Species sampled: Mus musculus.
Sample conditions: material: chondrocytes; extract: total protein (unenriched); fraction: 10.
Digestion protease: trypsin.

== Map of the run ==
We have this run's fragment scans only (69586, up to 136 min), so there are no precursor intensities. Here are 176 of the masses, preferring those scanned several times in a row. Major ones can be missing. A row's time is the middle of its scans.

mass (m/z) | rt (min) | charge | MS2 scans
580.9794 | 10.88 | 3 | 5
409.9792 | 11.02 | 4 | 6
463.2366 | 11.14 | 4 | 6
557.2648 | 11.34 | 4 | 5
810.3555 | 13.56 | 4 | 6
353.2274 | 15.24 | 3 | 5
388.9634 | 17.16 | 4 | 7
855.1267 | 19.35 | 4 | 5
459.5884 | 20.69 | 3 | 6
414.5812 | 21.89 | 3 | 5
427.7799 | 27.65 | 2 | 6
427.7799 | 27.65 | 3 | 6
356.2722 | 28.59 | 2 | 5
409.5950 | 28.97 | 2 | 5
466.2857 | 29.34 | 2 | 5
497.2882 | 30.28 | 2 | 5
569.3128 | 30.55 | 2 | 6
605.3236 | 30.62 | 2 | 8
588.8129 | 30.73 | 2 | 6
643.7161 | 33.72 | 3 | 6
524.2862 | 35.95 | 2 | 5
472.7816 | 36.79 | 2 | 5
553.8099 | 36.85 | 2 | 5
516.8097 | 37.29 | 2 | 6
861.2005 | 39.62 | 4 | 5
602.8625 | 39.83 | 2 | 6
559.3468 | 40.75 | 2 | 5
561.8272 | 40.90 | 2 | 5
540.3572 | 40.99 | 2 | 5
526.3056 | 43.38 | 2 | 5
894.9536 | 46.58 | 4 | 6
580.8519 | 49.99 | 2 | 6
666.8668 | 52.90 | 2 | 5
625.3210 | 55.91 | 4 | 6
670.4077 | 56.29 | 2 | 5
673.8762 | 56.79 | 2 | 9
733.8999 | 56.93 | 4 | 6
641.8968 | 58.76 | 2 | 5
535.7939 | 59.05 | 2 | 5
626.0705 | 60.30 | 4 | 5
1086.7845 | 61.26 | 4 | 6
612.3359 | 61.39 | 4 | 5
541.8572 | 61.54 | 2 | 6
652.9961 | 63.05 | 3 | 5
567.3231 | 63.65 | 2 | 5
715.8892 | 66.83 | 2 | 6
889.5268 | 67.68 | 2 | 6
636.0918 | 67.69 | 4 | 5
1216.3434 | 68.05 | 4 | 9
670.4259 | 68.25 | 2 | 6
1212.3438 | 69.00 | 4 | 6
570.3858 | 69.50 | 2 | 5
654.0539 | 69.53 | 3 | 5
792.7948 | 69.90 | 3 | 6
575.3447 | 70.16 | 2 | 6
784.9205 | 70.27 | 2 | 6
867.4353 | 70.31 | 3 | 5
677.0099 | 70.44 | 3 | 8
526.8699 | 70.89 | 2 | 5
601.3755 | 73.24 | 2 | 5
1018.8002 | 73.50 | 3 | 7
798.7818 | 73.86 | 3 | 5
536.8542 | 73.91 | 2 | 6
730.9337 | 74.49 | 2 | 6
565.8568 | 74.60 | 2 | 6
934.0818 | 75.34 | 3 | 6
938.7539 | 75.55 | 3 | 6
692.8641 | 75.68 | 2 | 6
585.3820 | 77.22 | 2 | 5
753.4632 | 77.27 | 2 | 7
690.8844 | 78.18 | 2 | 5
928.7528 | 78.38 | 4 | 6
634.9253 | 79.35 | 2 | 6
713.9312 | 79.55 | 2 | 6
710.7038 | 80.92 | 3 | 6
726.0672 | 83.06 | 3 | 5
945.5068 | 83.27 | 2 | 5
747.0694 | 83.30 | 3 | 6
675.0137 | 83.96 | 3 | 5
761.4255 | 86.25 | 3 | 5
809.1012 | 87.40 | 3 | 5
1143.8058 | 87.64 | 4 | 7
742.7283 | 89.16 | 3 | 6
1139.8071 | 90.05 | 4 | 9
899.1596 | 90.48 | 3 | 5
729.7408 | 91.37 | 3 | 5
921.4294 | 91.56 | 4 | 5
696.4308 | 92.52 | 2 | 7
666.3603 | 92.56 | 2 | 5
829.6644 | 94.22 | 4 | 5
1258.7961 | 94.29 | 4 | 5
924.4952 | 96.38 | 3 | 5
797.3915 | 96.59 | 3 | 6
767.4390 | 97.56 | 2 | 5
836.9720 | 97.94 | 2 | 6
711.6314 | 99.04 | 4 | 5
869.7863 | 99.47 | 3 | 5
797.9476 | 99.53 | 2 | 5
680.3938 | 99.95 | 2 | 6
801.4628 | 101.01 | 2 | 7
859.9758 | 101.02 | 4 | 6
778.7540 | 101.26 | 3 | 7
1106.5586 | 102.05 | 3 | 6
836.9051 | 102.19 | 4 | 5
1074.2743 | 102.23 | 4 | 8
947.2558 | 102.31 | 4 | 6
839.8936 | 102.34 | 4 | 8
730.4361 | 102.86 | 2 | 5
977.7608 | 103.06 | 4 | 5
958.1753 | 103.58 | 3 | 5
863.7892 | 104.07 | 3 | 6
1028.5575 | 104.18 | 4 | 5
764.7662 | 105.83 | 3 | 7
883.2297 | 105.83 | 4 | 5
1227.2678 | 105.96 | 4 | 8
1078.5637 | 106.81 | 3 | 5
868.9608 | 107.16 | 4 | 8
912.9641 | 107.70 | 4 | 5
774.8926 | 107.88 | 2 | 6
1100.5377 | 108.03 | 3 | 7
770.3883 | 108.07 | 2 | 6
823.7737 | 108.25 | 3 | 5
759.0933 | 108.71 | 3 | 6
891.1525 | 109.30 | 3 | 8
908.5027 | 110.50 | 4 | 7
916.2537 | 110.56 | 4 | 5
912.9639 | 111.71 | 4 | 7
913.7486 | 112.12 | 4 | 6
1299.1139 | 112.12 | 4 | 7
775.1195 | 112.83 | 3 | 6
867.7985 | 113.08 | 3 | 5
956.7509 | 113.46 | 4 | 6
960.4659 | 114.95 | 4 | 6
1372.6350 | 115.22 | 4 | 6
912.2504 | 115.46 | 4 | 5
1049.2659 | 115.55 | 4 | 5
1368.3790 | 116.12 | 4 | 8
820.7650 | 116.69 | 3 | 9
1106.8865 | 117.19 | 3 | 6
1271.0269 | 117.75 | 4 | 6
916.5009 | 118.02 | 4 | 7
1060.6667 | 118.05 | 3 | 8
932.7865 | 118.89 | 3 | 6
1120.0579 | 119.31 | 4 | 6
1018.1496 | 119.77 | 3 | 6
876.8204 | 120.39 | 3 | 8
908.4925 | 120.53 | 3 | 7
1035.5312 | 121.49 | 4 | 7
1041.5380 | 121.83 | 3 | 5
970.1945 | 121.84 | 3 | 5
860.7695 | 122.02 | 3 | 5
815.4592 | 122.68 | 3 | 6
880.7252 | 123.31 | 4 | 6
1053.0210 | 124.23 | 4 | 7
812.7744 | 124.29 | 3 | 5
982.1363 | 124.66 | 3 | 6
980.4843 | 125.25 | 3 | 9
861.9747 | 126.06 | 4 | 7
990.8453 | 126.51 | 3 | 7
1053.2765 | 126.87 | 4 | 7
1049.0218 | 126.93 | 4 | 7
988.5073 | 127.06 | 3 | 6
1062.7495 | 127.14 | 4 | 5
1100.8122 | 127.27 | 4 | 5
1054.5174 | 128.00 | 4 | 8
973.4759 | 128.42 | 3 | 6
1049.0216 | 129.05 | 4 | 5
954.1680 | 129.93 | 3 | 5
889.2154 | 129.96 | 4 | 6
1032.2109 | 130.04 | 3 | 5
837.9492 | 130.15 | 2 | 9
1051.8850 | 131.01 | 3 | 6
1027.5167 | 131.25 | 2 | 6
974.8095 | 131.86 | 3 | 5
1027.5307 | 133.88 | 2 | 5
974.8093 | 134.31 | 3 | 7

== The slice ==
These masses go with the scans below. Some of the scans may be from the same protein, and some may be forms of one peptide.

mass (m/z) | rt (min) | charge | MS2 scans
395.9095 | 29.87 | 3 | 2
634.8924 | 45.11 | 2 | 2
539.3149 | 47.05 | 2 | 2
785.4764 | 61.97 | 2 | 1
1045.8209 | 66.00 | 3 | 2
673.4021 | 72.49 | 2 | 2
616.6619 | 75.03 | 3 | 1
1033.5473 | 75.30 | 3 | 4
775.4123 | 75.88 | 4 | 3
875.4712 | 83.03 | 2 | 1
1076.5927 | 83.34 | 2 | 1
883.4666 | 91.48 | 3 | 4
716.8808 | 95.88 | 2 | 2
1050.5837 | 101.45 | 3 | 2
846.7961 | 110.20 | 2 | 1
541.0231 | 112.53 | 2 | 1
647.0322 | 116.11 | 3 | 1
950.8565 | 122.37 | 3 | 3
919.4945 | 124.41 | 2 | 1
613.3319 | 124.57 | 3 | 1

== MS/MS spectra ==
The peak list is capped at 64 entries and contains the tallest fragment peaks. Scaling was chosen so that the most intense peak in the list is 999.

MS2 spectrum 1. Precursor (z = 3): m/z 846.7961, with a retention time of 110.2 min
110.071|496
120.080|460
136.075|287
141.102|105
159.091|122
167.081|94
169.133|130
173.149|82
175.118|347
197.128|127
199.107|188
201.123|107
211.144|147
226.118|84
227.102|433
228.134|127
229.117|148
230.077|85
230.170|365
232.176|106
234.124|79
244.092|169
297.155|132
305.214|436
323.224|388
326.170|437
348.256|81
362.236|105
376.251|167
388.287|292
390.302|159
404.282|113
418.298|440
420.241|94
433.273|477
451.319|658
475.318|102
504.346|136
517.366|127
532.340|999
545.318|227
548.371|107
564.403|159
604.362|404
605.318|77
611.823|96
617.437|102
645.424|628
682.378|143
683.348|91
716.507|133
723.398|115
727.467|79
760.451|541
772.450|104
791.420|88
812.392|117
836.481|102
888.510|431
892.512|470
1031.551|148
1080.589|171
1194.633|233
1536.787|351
Best hit: (tmtpro)-GAVIDQLGGDLNSTPLHWAIR picked at isotope +1, near certain, 99%
From: Palmitoyltransferase ZDHHC13 (Zdhhc13, Q9CWU2)
Identified fragments: 175.118 -> y1; 545.318 -> y4; 682.378 -> y5; 892.512 -> y7; 1080.589 -> y9; 1194.633 -> y10; 1536.787 -> y14; 362.236 -> b1; 433.273 -> b2; 532.340 -> b3; 645.424 -> b4; 760.451 -> b5; 888.510 -> b6; 504.346 -> a3; 228.134 -> internal LGG; 230.077 -> internal GGD; 605.318 -> internal PLHWA; 110.071 -> Imm-H; 159.091 -> Imm-W; 305.214 -> tag ion

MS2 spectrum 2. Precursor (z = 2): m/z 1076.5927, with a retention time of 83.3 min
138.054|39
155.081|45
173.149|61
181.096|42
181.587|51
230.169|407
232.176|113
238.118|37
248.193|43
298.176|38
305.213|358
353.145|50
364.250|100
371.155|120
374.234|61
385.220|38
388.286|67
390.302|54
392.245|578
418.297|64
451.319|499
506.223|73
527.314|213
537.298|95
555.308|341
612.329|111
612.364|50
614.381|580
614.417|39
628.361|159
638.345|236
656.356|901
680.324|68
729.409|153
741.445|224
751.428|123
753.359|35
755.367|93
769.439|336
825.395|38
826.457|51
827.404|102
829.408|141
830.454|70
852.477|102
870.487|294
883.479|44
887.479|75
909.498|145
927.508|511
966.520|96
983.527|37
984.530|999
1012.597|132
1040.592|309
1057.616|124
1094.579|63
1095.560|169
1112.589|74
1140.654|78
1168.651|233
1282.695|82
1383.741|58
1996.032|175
Best hit: (tmtpro)-SYTITGLQPGTDYK(tmtpro), near certain, 99%
From: Fibronectin (Fn1, P11276)
Identified fragments: 451.319 -> y1; 614.381 -> y2; 729.409 -> y3; 830.454 -> y4; 887.479 -> y5; 984.530 -> y6; 1112.589 -> y7; 1282.695 -> y9; 1383.741 -> y10; 392.245 -> b1; 555.308 -> b2; 656.356 -> b3; 769.439 -> b4; 870.487 -> b5; 927.508 -> b6; 1040.592 -> b7; 1168.651 -> b8; 966.520 -> y6-18; 1094.579 -> y7-18; 1095.560 -> y7-17; 537.298 -> b2-18; 638.345 -> b3-18; 751.428 -> b4-18; 852.477 -> b5-18; 909.498 -> b6-18; 364.250 -> a1; 527.314 -> a2; 628.361 -> a3; 741.445 -> a4; 1012.597 -> a7; 1140.654 -> a8; 155.081 -> internal PG; 371.155 -> internal PGTD; 305.213 -> tag ion

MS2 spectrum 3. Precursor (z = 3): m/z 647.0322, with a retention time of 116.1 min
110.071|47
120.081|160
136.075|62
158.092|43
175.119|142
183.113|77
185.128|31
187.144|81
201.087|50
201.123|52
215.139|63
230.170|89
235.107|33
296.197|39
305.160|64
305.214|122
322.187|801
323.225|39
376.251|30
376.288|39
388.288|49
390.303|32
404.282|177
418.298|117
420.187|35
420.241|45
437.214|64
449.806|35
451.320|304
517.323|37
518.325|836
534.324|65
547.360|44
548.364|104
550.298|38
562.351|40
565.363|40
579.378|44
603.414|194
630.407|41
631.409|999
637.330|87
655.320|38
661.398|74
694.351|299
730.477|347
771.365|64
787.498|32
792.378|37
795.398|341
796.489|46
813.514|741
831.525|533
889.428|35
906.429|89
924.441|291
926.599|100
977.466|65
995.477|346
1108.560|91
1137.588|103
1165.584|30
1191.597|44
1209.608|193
Best hit: (tmtpro)-VNIVTLAETGSLDFR, near certain, 99%
From: Palmitoyltransferase ZDHHC13 (Zdhhc13, Q9CWU2)
Identified fragments: 175.119 -> y1; 322.187 -> y2; 437.214 -> y3; 550.298 -> y4; 637.330 -> y5; 694.351 -> y6; 795.398 -> y7; 924.441 -> y8; 995.477 -> y9; 1108.560 -> y10; 1209.608 -> y11; 404.282 -> b1; 518.325 -> b2; 631.409 -> b3; 730.477 -> b4; 831.525 -> b5; 158.092 -> y1-17; 305.160 -> y2-17; 420.187 -> y3-17; 906.429 -> y8-18; 977.466 -> y9-18; 1191.597 -> y11-18; 813.514 -> b5-18; 926.599 -> b6-18; 376.288 -> a1; 603.414 -> a3; 183.113 -> internal VT-18; 185.128 -> internal LA; 187.144 -> internal TL-28; 201.087 -> internal AE; 201.123 -> internal VT; 215.139 -> internal TL; 120.081 -> Imm-F; 305.214 -> tag ion

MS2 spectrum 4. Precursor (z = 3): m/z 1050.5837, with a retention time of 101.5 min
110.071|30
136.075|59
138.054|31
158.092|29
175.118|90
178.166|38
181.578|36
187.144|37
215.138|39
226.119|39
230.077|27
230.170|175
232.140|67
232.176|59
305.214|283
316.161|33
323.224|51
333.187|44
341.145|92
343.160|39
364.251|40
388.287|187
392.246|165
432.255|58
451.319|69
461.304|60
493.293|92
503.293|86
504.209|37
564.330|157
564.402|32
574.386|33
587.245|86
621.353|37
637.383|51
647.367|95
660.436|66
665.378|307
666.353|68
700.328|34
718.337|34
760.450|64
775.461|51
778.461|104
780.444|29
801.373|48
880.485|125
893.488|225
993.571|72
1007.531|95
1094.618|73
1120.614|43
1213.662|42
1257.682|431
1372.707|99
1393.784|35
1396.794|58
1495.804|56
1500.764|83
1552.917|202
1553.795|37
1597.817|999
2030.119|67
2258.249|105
Best hit: (tmtpro)-STATIN(deam)NIK(tmtpro)PGADYTITLYAVTGR, near certain, 98%
From: Fibronectin (Fn1, P11276)
Identified fragments: 175.118 -> y1; 232.140 -> y2; 333.187 -> y3; 432.255 -> y4; 503.293 -> y5; 666.353 -> y6; 880.485 -> y8; 993.571 -> y9; 1094.618 -> y10; 1257.682 -> y11; 1372.707 -> y12; 1500.764 -> y14; 1597.817 -> y15; 2030.119 -> y16; 392.246 -> b1; 493.293 -> b2; 564.330 -> b3; 665.378 -> b4; 778.461 -> b5; 893.488 -> b6; 1007.531 -> b7; 1120.614 -> b8; 1552.917 -> b9; 158.092 -> y1-17; 316.161 -> y3-17; 647.367 -> b4-18; 760.450 -> b5-18; 364.251 -> a1; 637.383 -> a4; 187.144 -> internal TI-28; 215.138 -> internal TI; 226.119 -> internal PGA; 230.077 -> internal N(deam)N; 341.145 -> internal PGAD; 343.160 -> internal IN(deam)N; 504.209 -> internal PGADY; 660.436 -> internal NIK(tmtpro); 775.461 -> internal N(deam)NIK(tmtpro); 136.075 -> Imm-Y; 305.214 -> tag ion

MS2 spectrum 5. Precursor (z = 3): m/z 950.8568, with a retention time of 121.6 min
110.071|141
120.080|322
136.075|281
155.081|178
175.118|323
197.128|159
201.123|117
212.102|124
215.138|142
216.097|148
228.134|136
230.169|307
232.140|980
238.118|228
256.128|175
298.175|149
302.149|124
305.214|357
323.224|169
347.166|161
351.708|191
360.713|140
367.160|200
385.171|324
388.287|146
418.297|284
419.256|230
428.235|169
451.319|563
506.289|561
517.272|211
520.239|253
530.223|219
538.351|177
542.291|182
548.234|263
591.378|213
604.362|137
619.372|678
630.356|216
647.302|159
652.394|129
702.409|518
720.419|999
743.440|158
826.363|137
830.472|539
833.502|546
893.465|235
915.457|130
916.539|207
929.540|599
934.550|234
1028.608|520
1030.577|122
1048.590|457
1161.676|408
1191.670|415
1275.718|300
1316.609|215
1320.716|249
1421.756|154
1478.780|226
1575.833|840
Best hit: (tmtpro)-NSITLTNLNPGTEYVVSIIAVN(deam)GR, near certain, 99%
From: Fibronectin (Fn1, P11276)
Identified fragments: 175.118 -> y1; 232.140 -> y2; 347.166 -> y3; 517.272 -> y5; 630.356 -> y6; 743.440 -> y7; 830.472 -> y8; 929.540 -> y9; 1028.608 -> y10; 1191.670 -> y11; 1320.716 -> y12; 1421.756 -> y13; 1478.780 -> y14; 1575.833 -> y15; 419.256 -> b1; 506.289 -> b2; 619.372 -> b3; 720.419 -> b4; 833.502 -> b5; 934.550 -> b6; 1048.590 -> b7; 1161.676 -> b8; 1275.718 -> b9; 893.465 -> y17-17^2; 702.409 -> b4-18; 916.539 -> b6-18; 1030.577 -> b7-18; 591.378 -> a3; 155.081 -> internal PG; 197.128 -> internal IT-18; 201.123 -> internal SI; 212.102 -> internal NP; 215.138 -> internal IT; 216.097 -> internal TN; 228.134 -> internal NL; 238.118 -> internal PGT-18; 256.128 -> internal PGT; 385.171 -> internal PGTE; 548.234 -> internal PGTEY; 647.302 -> internal PGTEYV; 136.075 -> Imm-Y; 305.214 -> tag ion

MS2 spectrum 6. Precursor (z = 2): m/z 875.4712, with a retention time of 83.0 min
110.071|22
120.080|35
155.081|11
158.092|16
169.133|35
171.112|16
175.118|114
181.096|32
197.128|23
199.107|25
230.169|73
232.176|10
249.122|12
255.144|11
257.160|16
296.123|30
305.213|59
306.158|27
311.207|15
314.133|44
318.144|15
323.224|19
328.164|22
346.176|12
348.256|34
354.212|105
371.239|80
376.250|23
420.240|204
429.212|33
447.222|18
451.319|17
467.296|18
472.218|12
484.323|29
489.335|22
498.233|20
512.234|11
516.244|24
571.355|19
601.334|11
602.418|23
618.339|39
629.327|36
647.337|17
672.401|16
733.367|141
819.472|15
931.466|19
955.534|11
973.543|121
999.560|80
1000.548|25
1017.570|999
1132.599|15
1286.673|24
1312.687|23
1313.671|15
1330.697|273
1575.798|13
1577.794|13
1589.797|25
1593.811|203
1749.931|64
Best hit: (tmtpro)-DPTDPTFTSLPVR, near certain, 99%
From: Embigin (Emb, P21995)
Identified fragments: 175.118 -> y1; 371.239 -> y3; 484.323 -> y4; 571.355 -> y5; 672.401 -> y6; 819.472 -> y7; 1017.570 -> y9; 1132.599 -> y10; 1330.697 -> y12; 420.240 -> b1; 618.339 -> b3; 733.367 -> b4; 931.466 -> b6; 158.092 -> y1-17; 257.160 -> y2-17; 354.212 -> y3-17; 467.296 -> y4-17; 999.560 -> y9-18; 1000.548 -> y9-17; 1312.687 -> y12-18; 1313.671 -> y12-17; 1749.931 -> prec; 169.133 -> internal PV-28; 171.112 -> internal PT-28; 181.096 -> internal PT-18; 197.128 -> internal PV; 199.107 -> internal PT; 249.122 -> internal TF; 296.123 -> internal PTD-18; 314.133 -> internal PTD; 328.164 -> internal PTF-18; 346.176 -> internal PTF; 447.222 -> internal PTFT; 512.234 -> internal PTDPT; 647.337 -> internal PTFTSL; 120.080 -> Imm-F; 305.213 -> tag ion

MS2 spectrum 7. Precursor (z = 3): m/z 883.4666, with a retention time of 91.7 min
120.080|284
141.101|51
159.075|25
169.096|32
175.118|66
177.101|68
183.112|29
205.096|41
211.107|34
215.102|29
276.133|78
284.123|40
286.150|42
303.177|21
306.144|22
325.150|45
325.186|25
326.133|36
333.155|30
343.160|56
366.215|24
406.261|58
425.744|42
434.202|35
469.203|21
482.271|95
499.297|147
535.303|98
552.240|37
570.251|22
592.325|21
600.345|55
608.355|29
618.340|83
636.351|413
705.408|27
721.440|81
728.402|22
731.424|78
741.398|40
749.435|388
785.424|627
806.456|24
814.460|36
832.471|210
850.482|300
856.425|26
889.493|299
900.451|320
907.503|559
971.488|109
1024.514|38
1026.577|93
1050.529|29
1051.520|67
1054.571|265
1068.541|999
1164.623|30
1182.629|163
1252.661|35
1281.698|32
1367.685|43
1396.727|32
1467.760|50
Best hit: (tmtpro)-TETITGFQVDAIPAN(deam)GQTPVQR, near certain, 99%
From: Fibronectin (Fn1, P11276)
Identified fragments: 175.118 -> y1; 303.177 -> y2; 499.297 -> y4; 600.345 -> y5; 728.402 -> y6; 785.424 -> y7; 900.451 -> y8; 971.488 -> y9; 1068.541 -> y10; 1252.661 -> y12; 1367.685 -> y13; 406.261 -> b1; 535.303 -> b2; 636.351 -> b3; 749.435 -> b4; 850.482 -> b5; 907.503 -> b6; 1054.571 -> b7; 1182.629 -> b8; 1281.698 -> b9; 1396.727 -> b10; 1467.760 -> b11; 286.150 -> y2-17; 482.271 -> y4-17; 1050.529 -> y10-18; 1051.520 -> y10-17; 618.340 -> b3-18; 731.424 -> b4-18; 832.471 -> b5-18; 889.493 -> b6-18; 1164.623 -> b8-18; 608.355 -> a3; 721.440 -> a4; 1026.577 -> a7; 141.101 -> internal PA-28; 159.075 -> internal TG; 169.096 -> internal PA; 177.101 -> internal GF-28; 205.096 -> internal GF; 215.102 -> internal VD; 276.133 -> internal FQ; 284.123 -> internal PAN(deam); 306.144 -> internal TGF; 325.186 -> internal PVQ; 333.155 -> internal GFQ; 343.160 -> internal QVD; 434.202 -> internal TGFQ; 469.203 -> internal PAN(deam)GQ; 570.251 -> internal PAN(deam)GQT; 120.080 -> Imm-F

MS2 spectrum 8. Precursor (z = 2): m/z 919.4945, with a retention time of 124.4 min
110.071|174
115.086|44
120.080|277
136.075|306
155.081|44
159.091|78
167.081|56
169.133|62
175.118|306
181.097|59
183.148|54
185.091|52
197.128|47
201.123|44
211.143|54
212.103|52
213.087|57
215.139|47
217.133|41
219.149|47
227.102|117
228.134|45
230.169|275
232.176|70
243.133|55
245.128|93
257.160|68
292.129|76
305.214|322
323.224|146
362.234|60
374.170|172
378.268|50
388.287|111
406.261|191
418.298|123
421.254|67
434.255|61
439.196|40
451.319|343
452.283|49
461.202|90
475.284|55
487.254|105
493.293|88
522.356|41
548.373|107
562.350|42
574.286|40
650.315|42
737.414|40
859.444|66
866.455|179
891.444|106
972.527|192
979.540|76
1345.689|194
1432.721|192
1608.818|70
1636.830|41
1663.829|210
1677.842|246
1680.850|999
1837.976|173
Best hit: (tmtpro)-TSPFELYQFFVR, near certain, 99%
From: Tyrosine--tRNA ligase, mitochondrial (Yars2, Q8BYL4)
Identified fragments: 175.118 -> y1; 421.254 -> y3; 859.444 -> y6; 972.527 -> y7; 1345.689 -> y10; 1432.721 -> y11; 406.261 -> b1; 493.293 -> b2; 737.414 -> b4; 866.455 -> b5; 979.540 -> b6; 257.160 -> y2-17; 475.284 -> b2-18; 378.268 -> a1; 562.350 -> a3; 1837.976 -> prec; 374.170 -> internal PFE; 439.196 -> internal YQF; 461.202 -> internal SPFE; 487.254 -> internal PFEL; 650.315 -> internal PFELY; 120.080 -> Imm-F; 136.075 -> Imm-Y; 305.214 -> tag ion

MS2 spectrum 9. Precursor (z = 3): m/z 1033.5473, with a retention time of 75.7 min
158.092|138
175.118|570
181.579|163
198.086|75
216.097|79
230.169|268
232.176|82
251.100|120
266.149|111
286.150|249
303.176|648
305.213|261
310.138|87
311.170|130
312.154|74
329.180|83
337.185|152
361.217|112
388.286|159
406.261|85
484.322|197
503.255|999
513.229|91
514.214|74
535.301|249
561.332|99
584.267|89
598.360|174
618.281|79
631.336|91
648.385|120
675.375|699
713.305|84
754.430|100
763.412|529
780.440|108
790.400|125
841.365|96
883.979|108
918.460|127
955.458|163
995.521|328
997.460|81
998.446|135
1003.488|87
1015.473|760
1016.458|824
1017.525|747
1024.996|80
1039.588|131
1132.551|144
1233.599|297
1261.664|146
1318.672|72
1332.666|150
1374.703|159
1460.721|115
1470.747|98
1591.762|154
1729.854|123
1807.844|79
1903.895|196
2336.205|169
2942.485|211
Best hit: (tmtpro)-TEIDK(tmtpro)PSQMQVTDVQDNSISVR, near certain, 99%
From: Fibronectin (Fn1, P11276)
Identified fragments: 175.118 -> y1; 361.217 -> y3; 561.332 -> y5; 675.375 -> y6; 790.400 -> y7; 918.460 -> y8; 1017.525 -> y9; 1132.551 -> y10; 1233.599 -> y11; 1332.666 -> y12; 1460.721 -> y13; 1591.762 -> y14; 1903.895 -> y17; 2336.205 -> y18; 406.261 -> b1; 535.301 -> b2; 648.385 -> b3; 763.412 -> b4; 598.360 -> b5^2; 754.430 -> b8^2; 883.979 -> b10^2; 158.092 -> y1-17; 311.170 -> internal QVT-18; 329.180 -> internal QVT; 305.213 -> tag ion

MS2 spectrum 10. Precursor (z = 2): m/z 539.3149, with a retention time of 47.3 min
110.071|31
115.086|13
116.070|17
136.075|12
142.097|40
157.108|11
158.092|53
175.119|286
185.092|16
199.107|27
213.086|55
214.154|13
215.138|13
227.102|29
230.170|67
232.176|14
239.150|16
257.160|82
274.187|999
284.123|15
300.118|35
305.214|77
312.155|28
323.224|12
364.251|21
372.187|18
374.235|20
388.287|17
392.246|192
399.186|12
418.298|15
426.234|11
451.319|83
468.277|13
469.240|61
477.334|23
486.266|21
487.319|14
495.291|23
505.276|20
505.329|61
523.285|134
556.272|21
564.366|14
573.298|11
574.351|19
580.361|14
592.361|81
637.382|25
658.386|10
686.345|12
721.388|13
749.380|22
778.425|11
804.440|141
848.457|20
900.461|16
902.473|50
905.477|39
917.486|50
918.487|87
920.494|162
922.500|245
Best hit: (tmtpro)-SISPDVR, near certain, 99%
From: Fibronectin (Fn1, P11276)
Identified fragments: 175.119 -> y1; 274.187 -> y2; 486.266 -> y4; 573.298 -> y5; 392.246 -> b1; 505.329 -> b2; 592.361 -> b3; 804.440 -> b5; 157.108 -> y1-18; 158.092 -> y1-17; 257.160 -> y2-17; 372.187 -> y3-17; 469.240 -> y4-17; 556.272 -> y5-17; 487.319 -> b2-18; 574.351 -> b3-18; 364.251 -> a1; 477.334 -> a2; 564.366 -> a3; 185.092 -> internal SP; 213.086 -> internal PD; 300.118 -> internal SPD; 312.155 -> internal PDV; 399.186 -> internal SPDV; 305.214 -> tag ion

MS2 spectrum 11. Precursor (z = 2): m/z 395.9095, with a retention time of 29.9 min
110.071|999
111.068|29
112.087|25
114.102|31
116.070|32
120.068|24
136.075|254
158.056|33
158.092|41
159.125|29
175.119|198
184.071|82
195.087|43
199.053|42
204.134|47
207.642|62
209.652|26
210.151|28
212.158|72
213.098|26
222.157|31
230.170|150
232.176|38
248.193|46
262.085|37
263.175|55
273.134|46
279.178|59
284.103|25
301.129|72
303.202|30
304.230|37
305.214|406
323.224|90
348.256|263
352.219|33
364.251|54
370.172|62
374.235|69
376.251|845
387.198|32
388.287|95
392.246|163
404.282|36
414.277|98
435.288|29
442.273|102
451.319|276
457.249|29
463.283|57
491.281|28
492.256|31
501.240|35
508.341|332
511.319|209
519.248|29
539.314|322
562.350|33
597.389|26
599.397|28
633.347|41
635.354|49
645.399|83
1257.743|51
Best hit: unassigned

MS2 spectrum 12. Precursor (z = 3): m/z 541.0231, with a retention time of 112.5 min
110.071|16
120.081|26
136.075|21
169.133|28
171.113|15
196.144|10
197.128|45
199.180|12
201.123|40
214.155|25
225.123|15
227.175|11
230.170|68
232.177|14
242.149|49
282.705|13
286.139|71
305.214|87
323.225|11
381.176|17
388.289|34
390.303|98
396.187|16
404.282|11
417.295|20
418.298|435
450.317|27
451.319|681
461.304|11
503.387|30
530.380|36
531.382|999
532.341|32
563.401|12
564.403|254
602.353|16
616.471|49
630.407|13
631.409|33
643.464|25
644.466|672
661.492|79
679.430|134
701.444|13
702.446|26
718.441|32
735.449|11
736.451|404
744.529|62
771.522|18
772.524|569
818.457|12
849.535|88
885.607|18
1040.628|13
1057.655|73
Best hit: (tmtpro)-ILLQIGDIK(tmtpro), near certain, 99%
From: Trafficking protein particle complex subunit 12 (Trappc12, Q8K2L8)
Identified fragments: 451.319 -> y1; 564.403 -> y2; 282.705 -> y2^2; 679.430 -> y3; 736.451 -> y4; 849.535 -> y5; 418.298 -> b1; 531.382 -> b2; 644.466 -> b3; 772.524 -> b4; 885.607 -> b5; 1057.655 -> b7; 718.441 -> y4-18; 1040.628 -> b7-17; 390.303 -> a1; 503.387 -> a2; 616.471 -> a3; 744.529 -> a4; 171.113 -> internal IG; 199.180 -> internal LL-28; 214.155 -> internal LQ-28; 227.175 -> internal LL; 242.149 -> internal LQ; 286.139 -> internal IGD; 305.214 -> tag ion

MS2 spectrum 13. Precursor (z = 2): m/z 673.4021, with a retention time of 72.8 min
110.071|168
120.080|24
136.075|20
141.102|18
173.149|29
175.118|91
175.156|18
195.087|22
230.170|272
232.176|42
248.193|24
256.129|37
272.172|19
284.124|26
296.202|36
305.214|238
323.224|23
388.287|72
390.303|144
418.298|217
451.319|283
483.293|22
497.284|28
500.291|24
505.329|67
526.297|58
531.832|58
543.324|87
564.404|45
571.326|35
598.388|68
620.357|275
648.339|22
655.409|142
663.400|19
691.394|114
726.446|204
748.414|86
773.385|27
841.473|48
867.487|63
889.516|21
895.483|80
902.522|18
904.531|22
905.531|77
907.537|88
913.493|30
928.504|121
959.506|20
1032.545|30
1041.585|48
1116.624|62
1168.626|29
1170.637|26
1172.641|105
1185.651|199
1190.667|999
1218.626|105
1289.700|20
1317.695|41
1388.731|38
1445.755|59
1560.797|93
Best hit: (tmtpro)-LSDAGFK(tmtpro), near certain, 99%
From: Fibronectin (Fn1, P11276)
Identified fragments: 451.319 -> y1; 598.388 -> y2; 655.409 -> y3; 726.446 -> y4; 841.473 -> y5; 928.504 -> y6; 418.298 -> b1; 505.329 -> b2; 620.357 -> b3; 691.394 -> b4; 748.414 -> b5; 895.483 -> b6; 390.303 -> a1; 663.400 -> a4; 867.487 -> a6; 120.080 -> Imm-F; 305.214 -> tag ion

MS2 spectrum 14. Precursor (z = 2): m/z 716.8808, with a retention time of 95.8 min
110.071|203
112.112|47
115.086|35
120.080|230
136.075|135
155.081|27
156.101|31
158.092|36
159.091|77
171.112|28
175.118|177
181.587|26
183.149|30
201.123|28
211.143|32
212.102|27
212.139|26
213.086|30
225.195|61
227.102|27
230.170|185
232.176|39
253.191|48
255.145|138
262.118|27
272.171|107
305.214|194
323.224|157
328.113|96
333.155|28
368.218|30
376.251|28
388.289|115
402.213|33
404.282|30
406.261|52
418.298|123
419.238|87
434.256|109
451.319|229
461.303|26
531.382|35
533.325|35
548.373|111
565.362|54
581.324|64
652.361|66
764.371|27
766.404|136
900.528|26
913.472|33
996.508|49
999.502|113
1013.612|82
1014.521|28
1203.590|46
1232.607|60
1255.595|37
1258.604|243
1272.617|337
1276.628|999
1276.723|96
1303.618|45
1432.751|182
Best hit: (tmtpro)-EFANFTFPR, near certain, 99%
From: Sorting nexin-27 (Snx27, Q3UHD6)
Identified fragments: 175.118 -> y1; 272.171 -> y2; 419.238 -> y3; 999.502 -> y8; 434.256 -> b1; 581.324 -> b2; 652.361 -> b3; 766.404 -> b4; 913.472 -> b5; 1014.521 -> b6; 158.092 -> y1-17; 255.145 -> y2-17; 402.213 -> y3-17; 764.371 -> y6-17; 996.508 -> b6-18; 406.261 -> a1; 1432.751 -> prec; 333.155 -> internal FAN; 120.080 -> Imm-F; 305.214 -> tag ion

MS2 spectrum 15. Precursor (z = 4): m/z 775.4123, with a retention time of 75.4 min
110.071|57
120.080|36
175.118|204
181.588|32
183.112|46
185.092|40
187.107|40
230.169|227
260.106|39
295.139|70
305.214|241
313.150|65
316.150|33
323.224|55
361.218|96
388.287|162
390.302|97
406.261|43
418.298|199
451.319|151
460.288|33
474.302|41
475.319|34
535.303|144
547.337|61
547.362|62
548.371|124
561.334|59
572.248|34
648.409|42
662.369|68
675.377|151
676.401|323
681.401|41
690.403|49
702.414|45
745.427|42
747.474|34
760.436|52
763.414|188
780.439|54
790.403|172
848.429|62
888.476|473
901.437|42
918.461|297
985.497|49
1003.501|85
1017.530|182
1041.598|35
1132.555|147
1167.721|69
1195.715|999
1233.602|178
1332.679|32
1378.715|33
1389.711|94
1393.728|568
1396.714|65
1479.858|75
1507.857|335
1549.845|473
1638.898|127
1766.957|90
Same neutral mass as scan 9, in a different charge state and at about the same time. Recurring here: that scan's y5, y6, y7, y8, y9, y10, y11 and y12.
Best hit: (tmtpro)-TEIDK(tmtpro)PSQMQVTDVQDNSISVR, near certain, 99%
From: Fibronectin (Fn1, P11276)
Identified fragments: 175.118 -> y1; 361.218 -> y3; 474.302 -> y4; 561.334 -> y5; 675.377 -> y6; 790.403 -> y7; 918.461 -> y8; 1017.530 -> y9; 1132.555 -> y10; 1233.602 -> y11; 1332.679 -> y12; 406.261 -> b1; 535.303 -> b2; 763.414 -> b4; 1195.715 -> b5; 690.403 -> b7^2; 1507.857 -> b8; 1638.898 -> b9; 1766.957 -> b10; 901.437 -> y8-17; 681.401 -> b7-18^2; 745.427 -> b8-18^2; 1167.721 -> a5; 1479.858 -> a8; 185.092 -> internal PS; 187.107 -> internal SV; 260.106 -> internal QM; 295.139 -> internal PSQ-18; 313.150 -> internal PSQ; 316.150 -> internal VTD; 572.248 -> internal PSQMQ; 305.214 -> tag ion

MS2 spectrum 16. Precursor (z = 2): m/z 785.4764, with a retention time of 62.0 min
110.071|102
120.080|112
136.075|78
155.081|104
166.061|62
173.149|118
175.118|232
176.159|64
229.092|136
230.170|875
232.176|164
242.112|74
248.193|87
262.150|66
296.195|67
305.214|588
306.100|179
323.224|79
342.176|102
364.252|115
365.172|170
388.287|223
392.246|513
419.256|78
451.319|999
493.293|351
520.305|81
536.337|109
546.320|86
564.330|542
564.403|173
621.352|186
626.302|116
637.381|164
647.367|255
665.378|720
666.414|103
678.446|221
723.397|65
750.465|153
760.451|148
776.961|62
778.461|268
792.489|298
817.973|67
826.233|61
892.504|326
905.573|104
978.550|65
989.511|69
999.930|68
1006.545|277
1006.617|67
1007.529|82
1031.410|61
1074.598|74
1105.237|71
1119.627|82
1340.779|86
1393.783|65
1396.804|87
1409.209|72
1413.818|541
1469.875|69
Against scan 4, this peptide measures about 1579.79 Da lighter. The peaks in common include scan 4's b1, b2, b3, b4 and b5.
Best hit: (tmtpro)-STATINNIK(tmtpro), near certain, 99%
From: Fibronectin (Fn1, P11276)
Identified fragments: 451.319 -> y1; 564.403 -> y2; 678.446 -> y3; 792.489 -> y4; 905.573 -> y5; 1006.617 -> y6; 392.246 -> b1; 493.293 -> b2; 564.330 -> b3; 665.378 -> b4; 778.461 -> b5; 892.504 -> b6; 1006.545 -> b7; 1119.627 -> b8; 546.320 -> b3-18; 647.367 -> b4-18; 760.451 -> b5-18; 989.511 -> b7-17; 364.252 -> a1; 536.337 -> a3; 637.381 -> a4; 750.465 -> a5; 978.550 -> a7; 776.961 -> prec-17^2; 229.092 -> internal NN; 342.176 -> internal INN; 305.214 -> tag ion

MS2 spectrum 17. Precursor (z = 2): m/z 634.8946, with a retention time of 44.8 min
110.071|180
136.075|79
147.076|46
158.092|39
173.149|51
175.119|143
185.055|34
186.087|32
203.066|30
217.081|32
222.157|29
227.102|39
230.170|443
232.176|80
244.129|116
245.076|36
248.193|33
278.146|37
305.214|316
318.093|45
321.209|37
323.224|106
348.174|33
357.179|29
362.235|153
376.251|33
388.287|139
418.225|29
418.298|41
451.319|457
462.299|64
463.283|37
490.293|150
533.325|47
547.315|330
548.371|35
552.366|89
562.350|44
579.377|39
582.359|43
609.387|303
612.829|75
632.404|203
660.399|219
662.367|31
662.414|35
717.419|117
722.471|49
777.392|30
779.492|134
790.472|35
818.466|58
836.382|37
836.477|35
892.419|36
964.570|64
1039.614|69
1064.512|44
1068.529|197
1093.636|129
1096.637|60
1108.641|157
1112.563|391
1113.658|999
Best hit: (tmtpro)-GQGIGTK(tmtpro), near certain, 99%
From: Thialysine N-epsilon-acetyltransferase (Sat2, Q6P8J2)
Identified fragments: 451.319 -> y1; 552.366 -> y2; 609.387 -> y3; 722.471 -> y4; 779.492 -> y5; 362.235 -> b1; 490.293 -> b2; 547.315 -> b3; 660.399 -> b4; 717.419 -> b5; 818.466 -> b6; 462.299 -> a2; 632.404 -> a4; 790.472 -> a6; 305.214 -> tag ion

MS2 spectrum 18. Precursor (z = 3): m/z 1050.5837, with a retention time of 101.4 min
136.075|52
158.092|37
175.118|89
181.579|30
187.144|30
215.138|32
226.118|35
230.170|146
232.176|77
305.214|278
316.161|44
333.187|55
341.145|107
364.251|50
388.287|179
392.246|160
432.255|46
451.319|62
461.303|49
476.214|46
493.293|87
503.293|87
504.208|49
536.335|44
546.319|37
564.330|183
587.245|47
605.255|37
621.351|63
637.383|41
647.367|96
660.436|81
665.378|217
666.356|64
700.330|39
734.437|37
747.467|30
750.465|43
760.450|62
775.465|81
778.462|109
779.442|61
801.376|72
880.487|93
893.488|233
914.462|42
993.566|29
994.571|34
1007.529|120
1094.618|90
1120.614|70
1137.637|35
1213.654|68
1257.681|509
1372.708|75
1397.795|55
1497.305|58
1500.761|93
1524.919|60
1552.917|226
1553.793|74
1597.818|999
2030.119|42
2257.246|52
The same precursor as scan 4 and at about the same time. The peaks in common include that scan's y8, y9, y10, y11, y12, y14, y15 and y16.
Best hit: (tmtpro)-STATIN(deam)NIK(tmtpro)PGADYTITLYAVTGR, near certain, 99%
From: Fibronectin (Fn1, P11276)
Identified fragments: 175.118 -> y1; 333.187 -> y3; 432.255 -> y4; 503.293 -> y5; 666.356 -> y6; 779.442 -> y7; 880.487 -> y8; 993.566 -> y9; 1094.618 -> y10; 1257.681 -> y11; 1372.708 -> y12; 1500.761 -> y14; 1597.818 -> y15; 2030.119 -> y16; 2257.246 -> y18; 392.246 -> b1; 493.293 -> b2; 564.330 -> b3; 665.378 -> b4; 778.462 -> b5; 893.488 -> b6; 1007.529 -> b7; 1120.614 -> b8; 1552.917 -> b9; 158.092 -> y1-17; 316.161 -> y3-17; 546.319 -> b3-18; 647.367 -> b4-18; 760.450 -> b5-18; 364.251 -> a1; 536.335 -> a3; 637.383 -> a4; 750.465 -> a5; 1524.919 -> a9; 187.144 -> internal TI-28; 215.138 -> internal TI; 226.118 -> internal PGA; 341.145 -> internal PGAD; 504.208 -> internal PGADY; 605.255 -> internal PGADYT; 660.436 -> internal NIK(tmtpro); 775.465 -> internal N(deam)NIK(tmtpro); 136.075 -> Imm-Y; 305.214 -> tag ion; 994.571 -> y9 13C

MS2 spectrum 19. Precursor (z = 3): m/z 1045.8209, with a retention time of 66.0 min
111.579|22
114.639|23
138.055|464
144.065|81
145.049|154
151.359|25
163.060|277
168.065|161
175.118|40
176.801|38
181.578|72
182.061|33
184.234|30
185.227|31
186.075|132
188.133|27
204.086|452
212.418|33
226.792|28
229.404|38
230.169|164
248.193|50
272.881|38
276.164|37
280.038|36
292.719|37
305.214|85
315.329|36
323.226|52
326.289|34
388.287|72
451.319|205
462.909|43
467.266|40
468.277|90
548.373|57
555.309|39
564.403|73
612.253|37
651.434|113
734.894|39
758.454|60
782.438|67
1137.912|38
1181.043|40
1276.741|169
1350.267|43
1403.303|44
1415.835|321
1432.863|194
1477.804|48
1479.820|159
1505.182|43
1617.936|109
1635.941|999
Best hit: (tmtpro)-YSN(HexNAc2Hex8)LSLK(tmtpro), very likely, 90%
From: Embigin (Emb, P21995)
Identified fragments: 451.319 -> y1; 564.403 -> y2; 651.434 -> y3; 468.277 -> b1; 555.309 -> b2; 782.438 -> b4; 138.055 -> ox HexNAc fragment; 144.065 -> ox HexNAc fragment; 168.065 -> ox HexNAc-2H2O; 186.075 -> ox HexNAc-H2O; 204.086 -> ox HexNAc; 1432.863 -> Y0; 1635.941 -> Y1; 305.214 -> tag ion

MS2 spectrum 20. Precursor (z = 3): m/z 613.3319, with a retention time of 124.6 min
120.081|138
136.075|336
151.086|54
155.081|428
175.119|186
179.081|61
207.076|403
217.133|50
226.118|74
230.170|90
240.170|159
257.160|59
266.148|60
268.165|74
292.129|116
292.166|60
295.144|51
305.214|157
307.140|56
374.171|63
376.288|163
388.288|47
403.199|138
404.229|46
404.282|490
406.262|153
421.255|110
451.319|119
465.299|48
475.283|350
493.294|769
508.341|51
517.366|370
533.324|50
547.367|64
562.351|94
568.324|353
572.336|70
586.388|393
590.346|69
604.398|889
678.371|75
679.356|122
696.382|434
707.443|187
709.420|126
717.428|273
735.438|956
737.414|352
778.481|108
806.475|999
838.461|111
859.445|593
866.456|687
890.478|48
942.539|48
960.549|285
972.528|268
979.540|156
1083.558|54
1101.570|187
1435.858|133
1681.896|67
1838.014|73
Same neutral mass as scan 8, in a different charge state and at about the same time. Recurring here: scan 8's b2, b4, b5, b6, y1, y3, y6 and y7.
Best hit: (tmtpro)-TSPFELYQFFVR, near certain, 99%
From: Tyrosine--tRNA ligase, mitochondrial (Yars2, Q8BYL4)
Identified fragments: 175.119 -> y1; 421.255 -> y3; 568.324 -> y4; 696.382 -> y5; 859.445 -> y6; 972.528 -> y7; 1101.570 -> y8; 406.262 -> b1; 493.294 -> b2; 590.346 -> b3; 737.414 -> b4; 866.456 -> b5; 979.540 -> b6; 257.160 -> y2-17; 404.229 -> y3-17; 679.356 -> y5-17; 1083.558 -> y8-18; 475.283 -> b2-18; 572.336 -> b3-18; 465.299 -> a2; 562.351 -> a3; 709.420 -> a4; 838.461 -> a5; 292.129 -> internal YQ; 295.144 -> internal FF; 374.171 -> internal PFE; 120.081 -> Imm-F; 136.075 -> Imm-Y; 305.214 -> tag ion

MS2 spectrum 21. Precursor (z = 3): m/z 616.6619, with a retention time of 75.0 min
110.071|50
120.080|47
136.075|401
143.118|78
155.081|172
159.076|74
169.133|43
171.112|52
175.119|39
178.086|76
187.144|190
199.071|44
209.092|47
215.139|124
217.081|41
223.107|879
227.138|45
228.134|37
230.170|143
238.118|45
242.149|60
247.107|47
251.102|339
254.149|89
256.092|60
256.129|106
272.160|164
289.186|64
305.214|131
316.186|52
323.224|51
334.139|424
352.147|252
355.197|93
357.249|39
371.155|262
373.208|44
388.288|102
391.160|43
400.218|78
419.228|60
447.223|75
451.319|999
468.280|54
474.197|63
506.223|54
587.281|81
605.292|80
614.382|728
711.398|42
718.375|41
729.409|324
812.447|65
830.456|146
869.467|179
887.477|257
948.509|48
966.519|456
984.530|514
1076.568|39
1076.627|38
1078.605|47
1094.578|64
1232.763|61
Relative to scan 2, the neutral mass is about 304.21 Da lighter. Recurring here: that scan's y1, y2, y3, y4, y5 and y6. Shifted by that mass: that scan's b2 to 251.102, b3 to 352.147.
Best hit: SYTITGLQPGTDYK(tmtpro), near certain, 99%
From: Fibronectin (Fn1, P11276)
Identified fragments: 451.319 -> y1; 614.382 -> y2; 729.409 -> y3; 830.456 -> y4; 887.477 -> y5; 984.530 -> y6; 251.102 -> b2; 352.147 -> b3; 711.398 -> y3-18; 812.447 -> y4-18; 869.467 -> y5-18; 966.519 -> y6-18; 1094.578 -> y7-18; 334.139 -> b3-18; 447.223 -> b4-18; 605.292 -> b6-18; 718.375 -> b7-18; 223.107 -> a2; 143.118 -> internal GL-28; 155.081 -> internal PG; 159.076 -> internal TG; 171.112 -> internal GL; 187.144 -> internal TI-28; 199.071 -> internal TD-18; 215.139 -> internal TI; 217.081 -> internal TD; 238.118 -> internal PGT-18; 242.149 -> internal LQ; 254.149 -> internal ITG-18; 256.129 -> internal PGT; 272.160 -> internal ITG; 316.186 -> internal TIT; 371.155 -> internal PGTD; 373.208 -> internal TITG; 400.218 -> internal TGLQ; 136.075 -> Imm-Y; 305.214 -> tag ion

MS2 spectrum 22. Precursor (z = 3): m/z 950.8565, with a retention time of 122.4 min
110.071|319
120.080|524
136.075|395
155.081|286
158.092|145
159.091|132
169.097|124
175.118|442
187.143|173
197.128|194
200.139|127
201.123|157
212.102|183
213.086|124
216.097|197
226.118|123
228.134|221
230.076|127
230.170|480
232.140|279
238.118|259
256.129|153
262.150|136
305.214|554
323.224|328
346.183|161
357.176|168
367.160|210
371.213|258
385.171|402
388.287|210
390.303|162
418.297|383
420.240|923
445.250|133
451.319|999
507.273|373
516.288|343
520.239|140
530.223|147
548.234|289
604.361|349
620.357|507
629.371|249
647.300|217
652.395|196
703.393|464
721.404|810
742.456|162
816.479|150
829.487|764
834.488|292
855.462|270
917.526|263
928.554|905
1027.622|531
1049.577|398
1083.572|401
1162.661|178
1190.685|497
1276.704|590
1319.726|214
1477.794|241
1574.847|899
Best hit: (tmtpro)-N(deam)SITLTNLNPGTEYVVSIIAVNGR, near certain, 99%
From: Fibronectin (Fn1, P11276)
Identified fragments: 175.118 -> y1; 232.140 -> y2; 346.183 -> y3; 445.250 -> y4; 516.288 -> y5; 629.371 -> y6; 742.456 -> y7; 829.487 -> y8; 928.554 -> y9; 1027.622 -> y10; 1190.685 -> y11; 1319.726 -> y12; 1477.794 -> y14; 1574.847 -> y15; 420.240 -> b1; 507.273 -> b2; 620.357 -> b3; 721.404 -> b4; 834.488 -> b5; 1049.577 -> b7; 1162.661 -> b8; 1276.704 -> b9; 158.092 -> y1-17; 703.393 -> b4-18; 816.479 -> b5-18; 917.526 -> b6-18; 155.081 -> internal PG; 200.139 -> internal NL-28; 201.123 -> internal SI; 212.102 -> internal NP; 216.097 -> internal TN; 228.134 -> internal NL; 238.118 -> internal PGT-18; 256.129 -> internal PGT; 385.171 -> internal PGTE; 548.234 -> internal PGTEY; 647.300 -> internal PGTEYV; 136.075 -> Imm-Y; 305.214 -> tag ion

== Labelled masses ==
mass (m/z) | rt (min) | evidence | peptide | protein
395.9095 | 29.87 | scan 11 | not assigned | -
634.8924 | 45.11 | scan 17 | (tmtpro)-GQGIGTK(tmtpro) | Sat2
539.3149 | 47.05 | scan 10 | (tmtpro)-SISPDVR | Fn1
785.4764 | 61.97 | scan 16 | (tmtpro)-STATINNIK(tmtpro) | Fn1
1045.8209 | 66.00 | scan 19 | (tmtpro)-YSN(HexNAc2Hex8)LSLK(tmtpro) | Emb
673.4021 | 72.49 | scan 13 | (tmtpro)-LSDAGFK(tmtpro) | Fn1
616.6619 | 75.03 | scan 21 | SYTITGLQPGTDYK(tmtpro) | Fn1
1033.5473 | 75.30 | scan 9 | (tmtpro)-TEIDK(tmtpro)PSQMQVTDVQDNSISVR | Fn1
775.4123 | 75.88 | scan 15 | (tmtpro)-TEIDK(tmtpro)PSQMQVTDVQDNSISVR | Fn1
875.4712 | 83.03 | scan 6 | (tmtpro)-DPTDPTFTSLPVR | Emb
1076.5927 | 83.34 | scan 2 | (tmtpro)-SYTITGLQPGTDYK(tmtpro) | Fn1
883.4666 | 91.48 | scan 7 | (tmtpro)-TETITGFQVDAIPAN(deam)GQTPVQR | Fn1
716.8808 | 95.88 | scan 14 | (tmtpro)-EFANFTFPR | Snx27
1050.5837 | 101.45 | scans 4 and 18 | (tmtpro)-STATIN(deam)NIK(tmtpro)PGADYTITLYAVTGR | Fn1
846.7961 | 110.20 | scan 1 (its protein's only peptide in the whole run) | (tmtpro)-GAVIDQLGGDLNSTPLHWAIR picked at isotope +1 | Zdhhc13 (rests on one peptide)
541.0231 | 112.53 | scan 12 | (tmtpro)-ILLQIGDIK(tmtpro) | Trappc12
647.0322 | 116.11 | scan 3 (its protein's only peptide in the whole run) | (tmtpro)-VNIVTLAETGSLDFR | Zdhhc13 (rests on one peptide)
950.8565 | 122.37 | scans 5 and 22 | (tmtpro)-N(deam)SITLTNLNPGTEYVVSIIAVNGR | Fn1
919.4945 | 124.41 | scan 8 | (tmtpro)-TSPFELYQFFVR | Yars2
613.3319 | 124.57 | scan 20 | (tmtpro)-TSPFELYQFFVR | Yars2

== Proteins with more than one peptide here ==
- Scans 1 and 3: 2 peptides of Palmitoyltransferase ZDHHC13 (Zdhhc13, Q9CWU2). These scans cover residues 105-125 and 411-425 of its 622 residues.
- Scans 2, 4, 5, 7, 9, 10, 13, 15, 16, 18, 21 and 22: 8 peptides of Fibronectin (Fn1, P11276). These scans cover residues 1501-1524, 1591-1614, 1630-1651, 1928-1970 and 2314-2320 of its 2477 residues.
- Scans 6 and 19: 2 peptides of Embigin (Emb, P21995). These scans cover residues 34-46 and 53-59 of its 330 residues.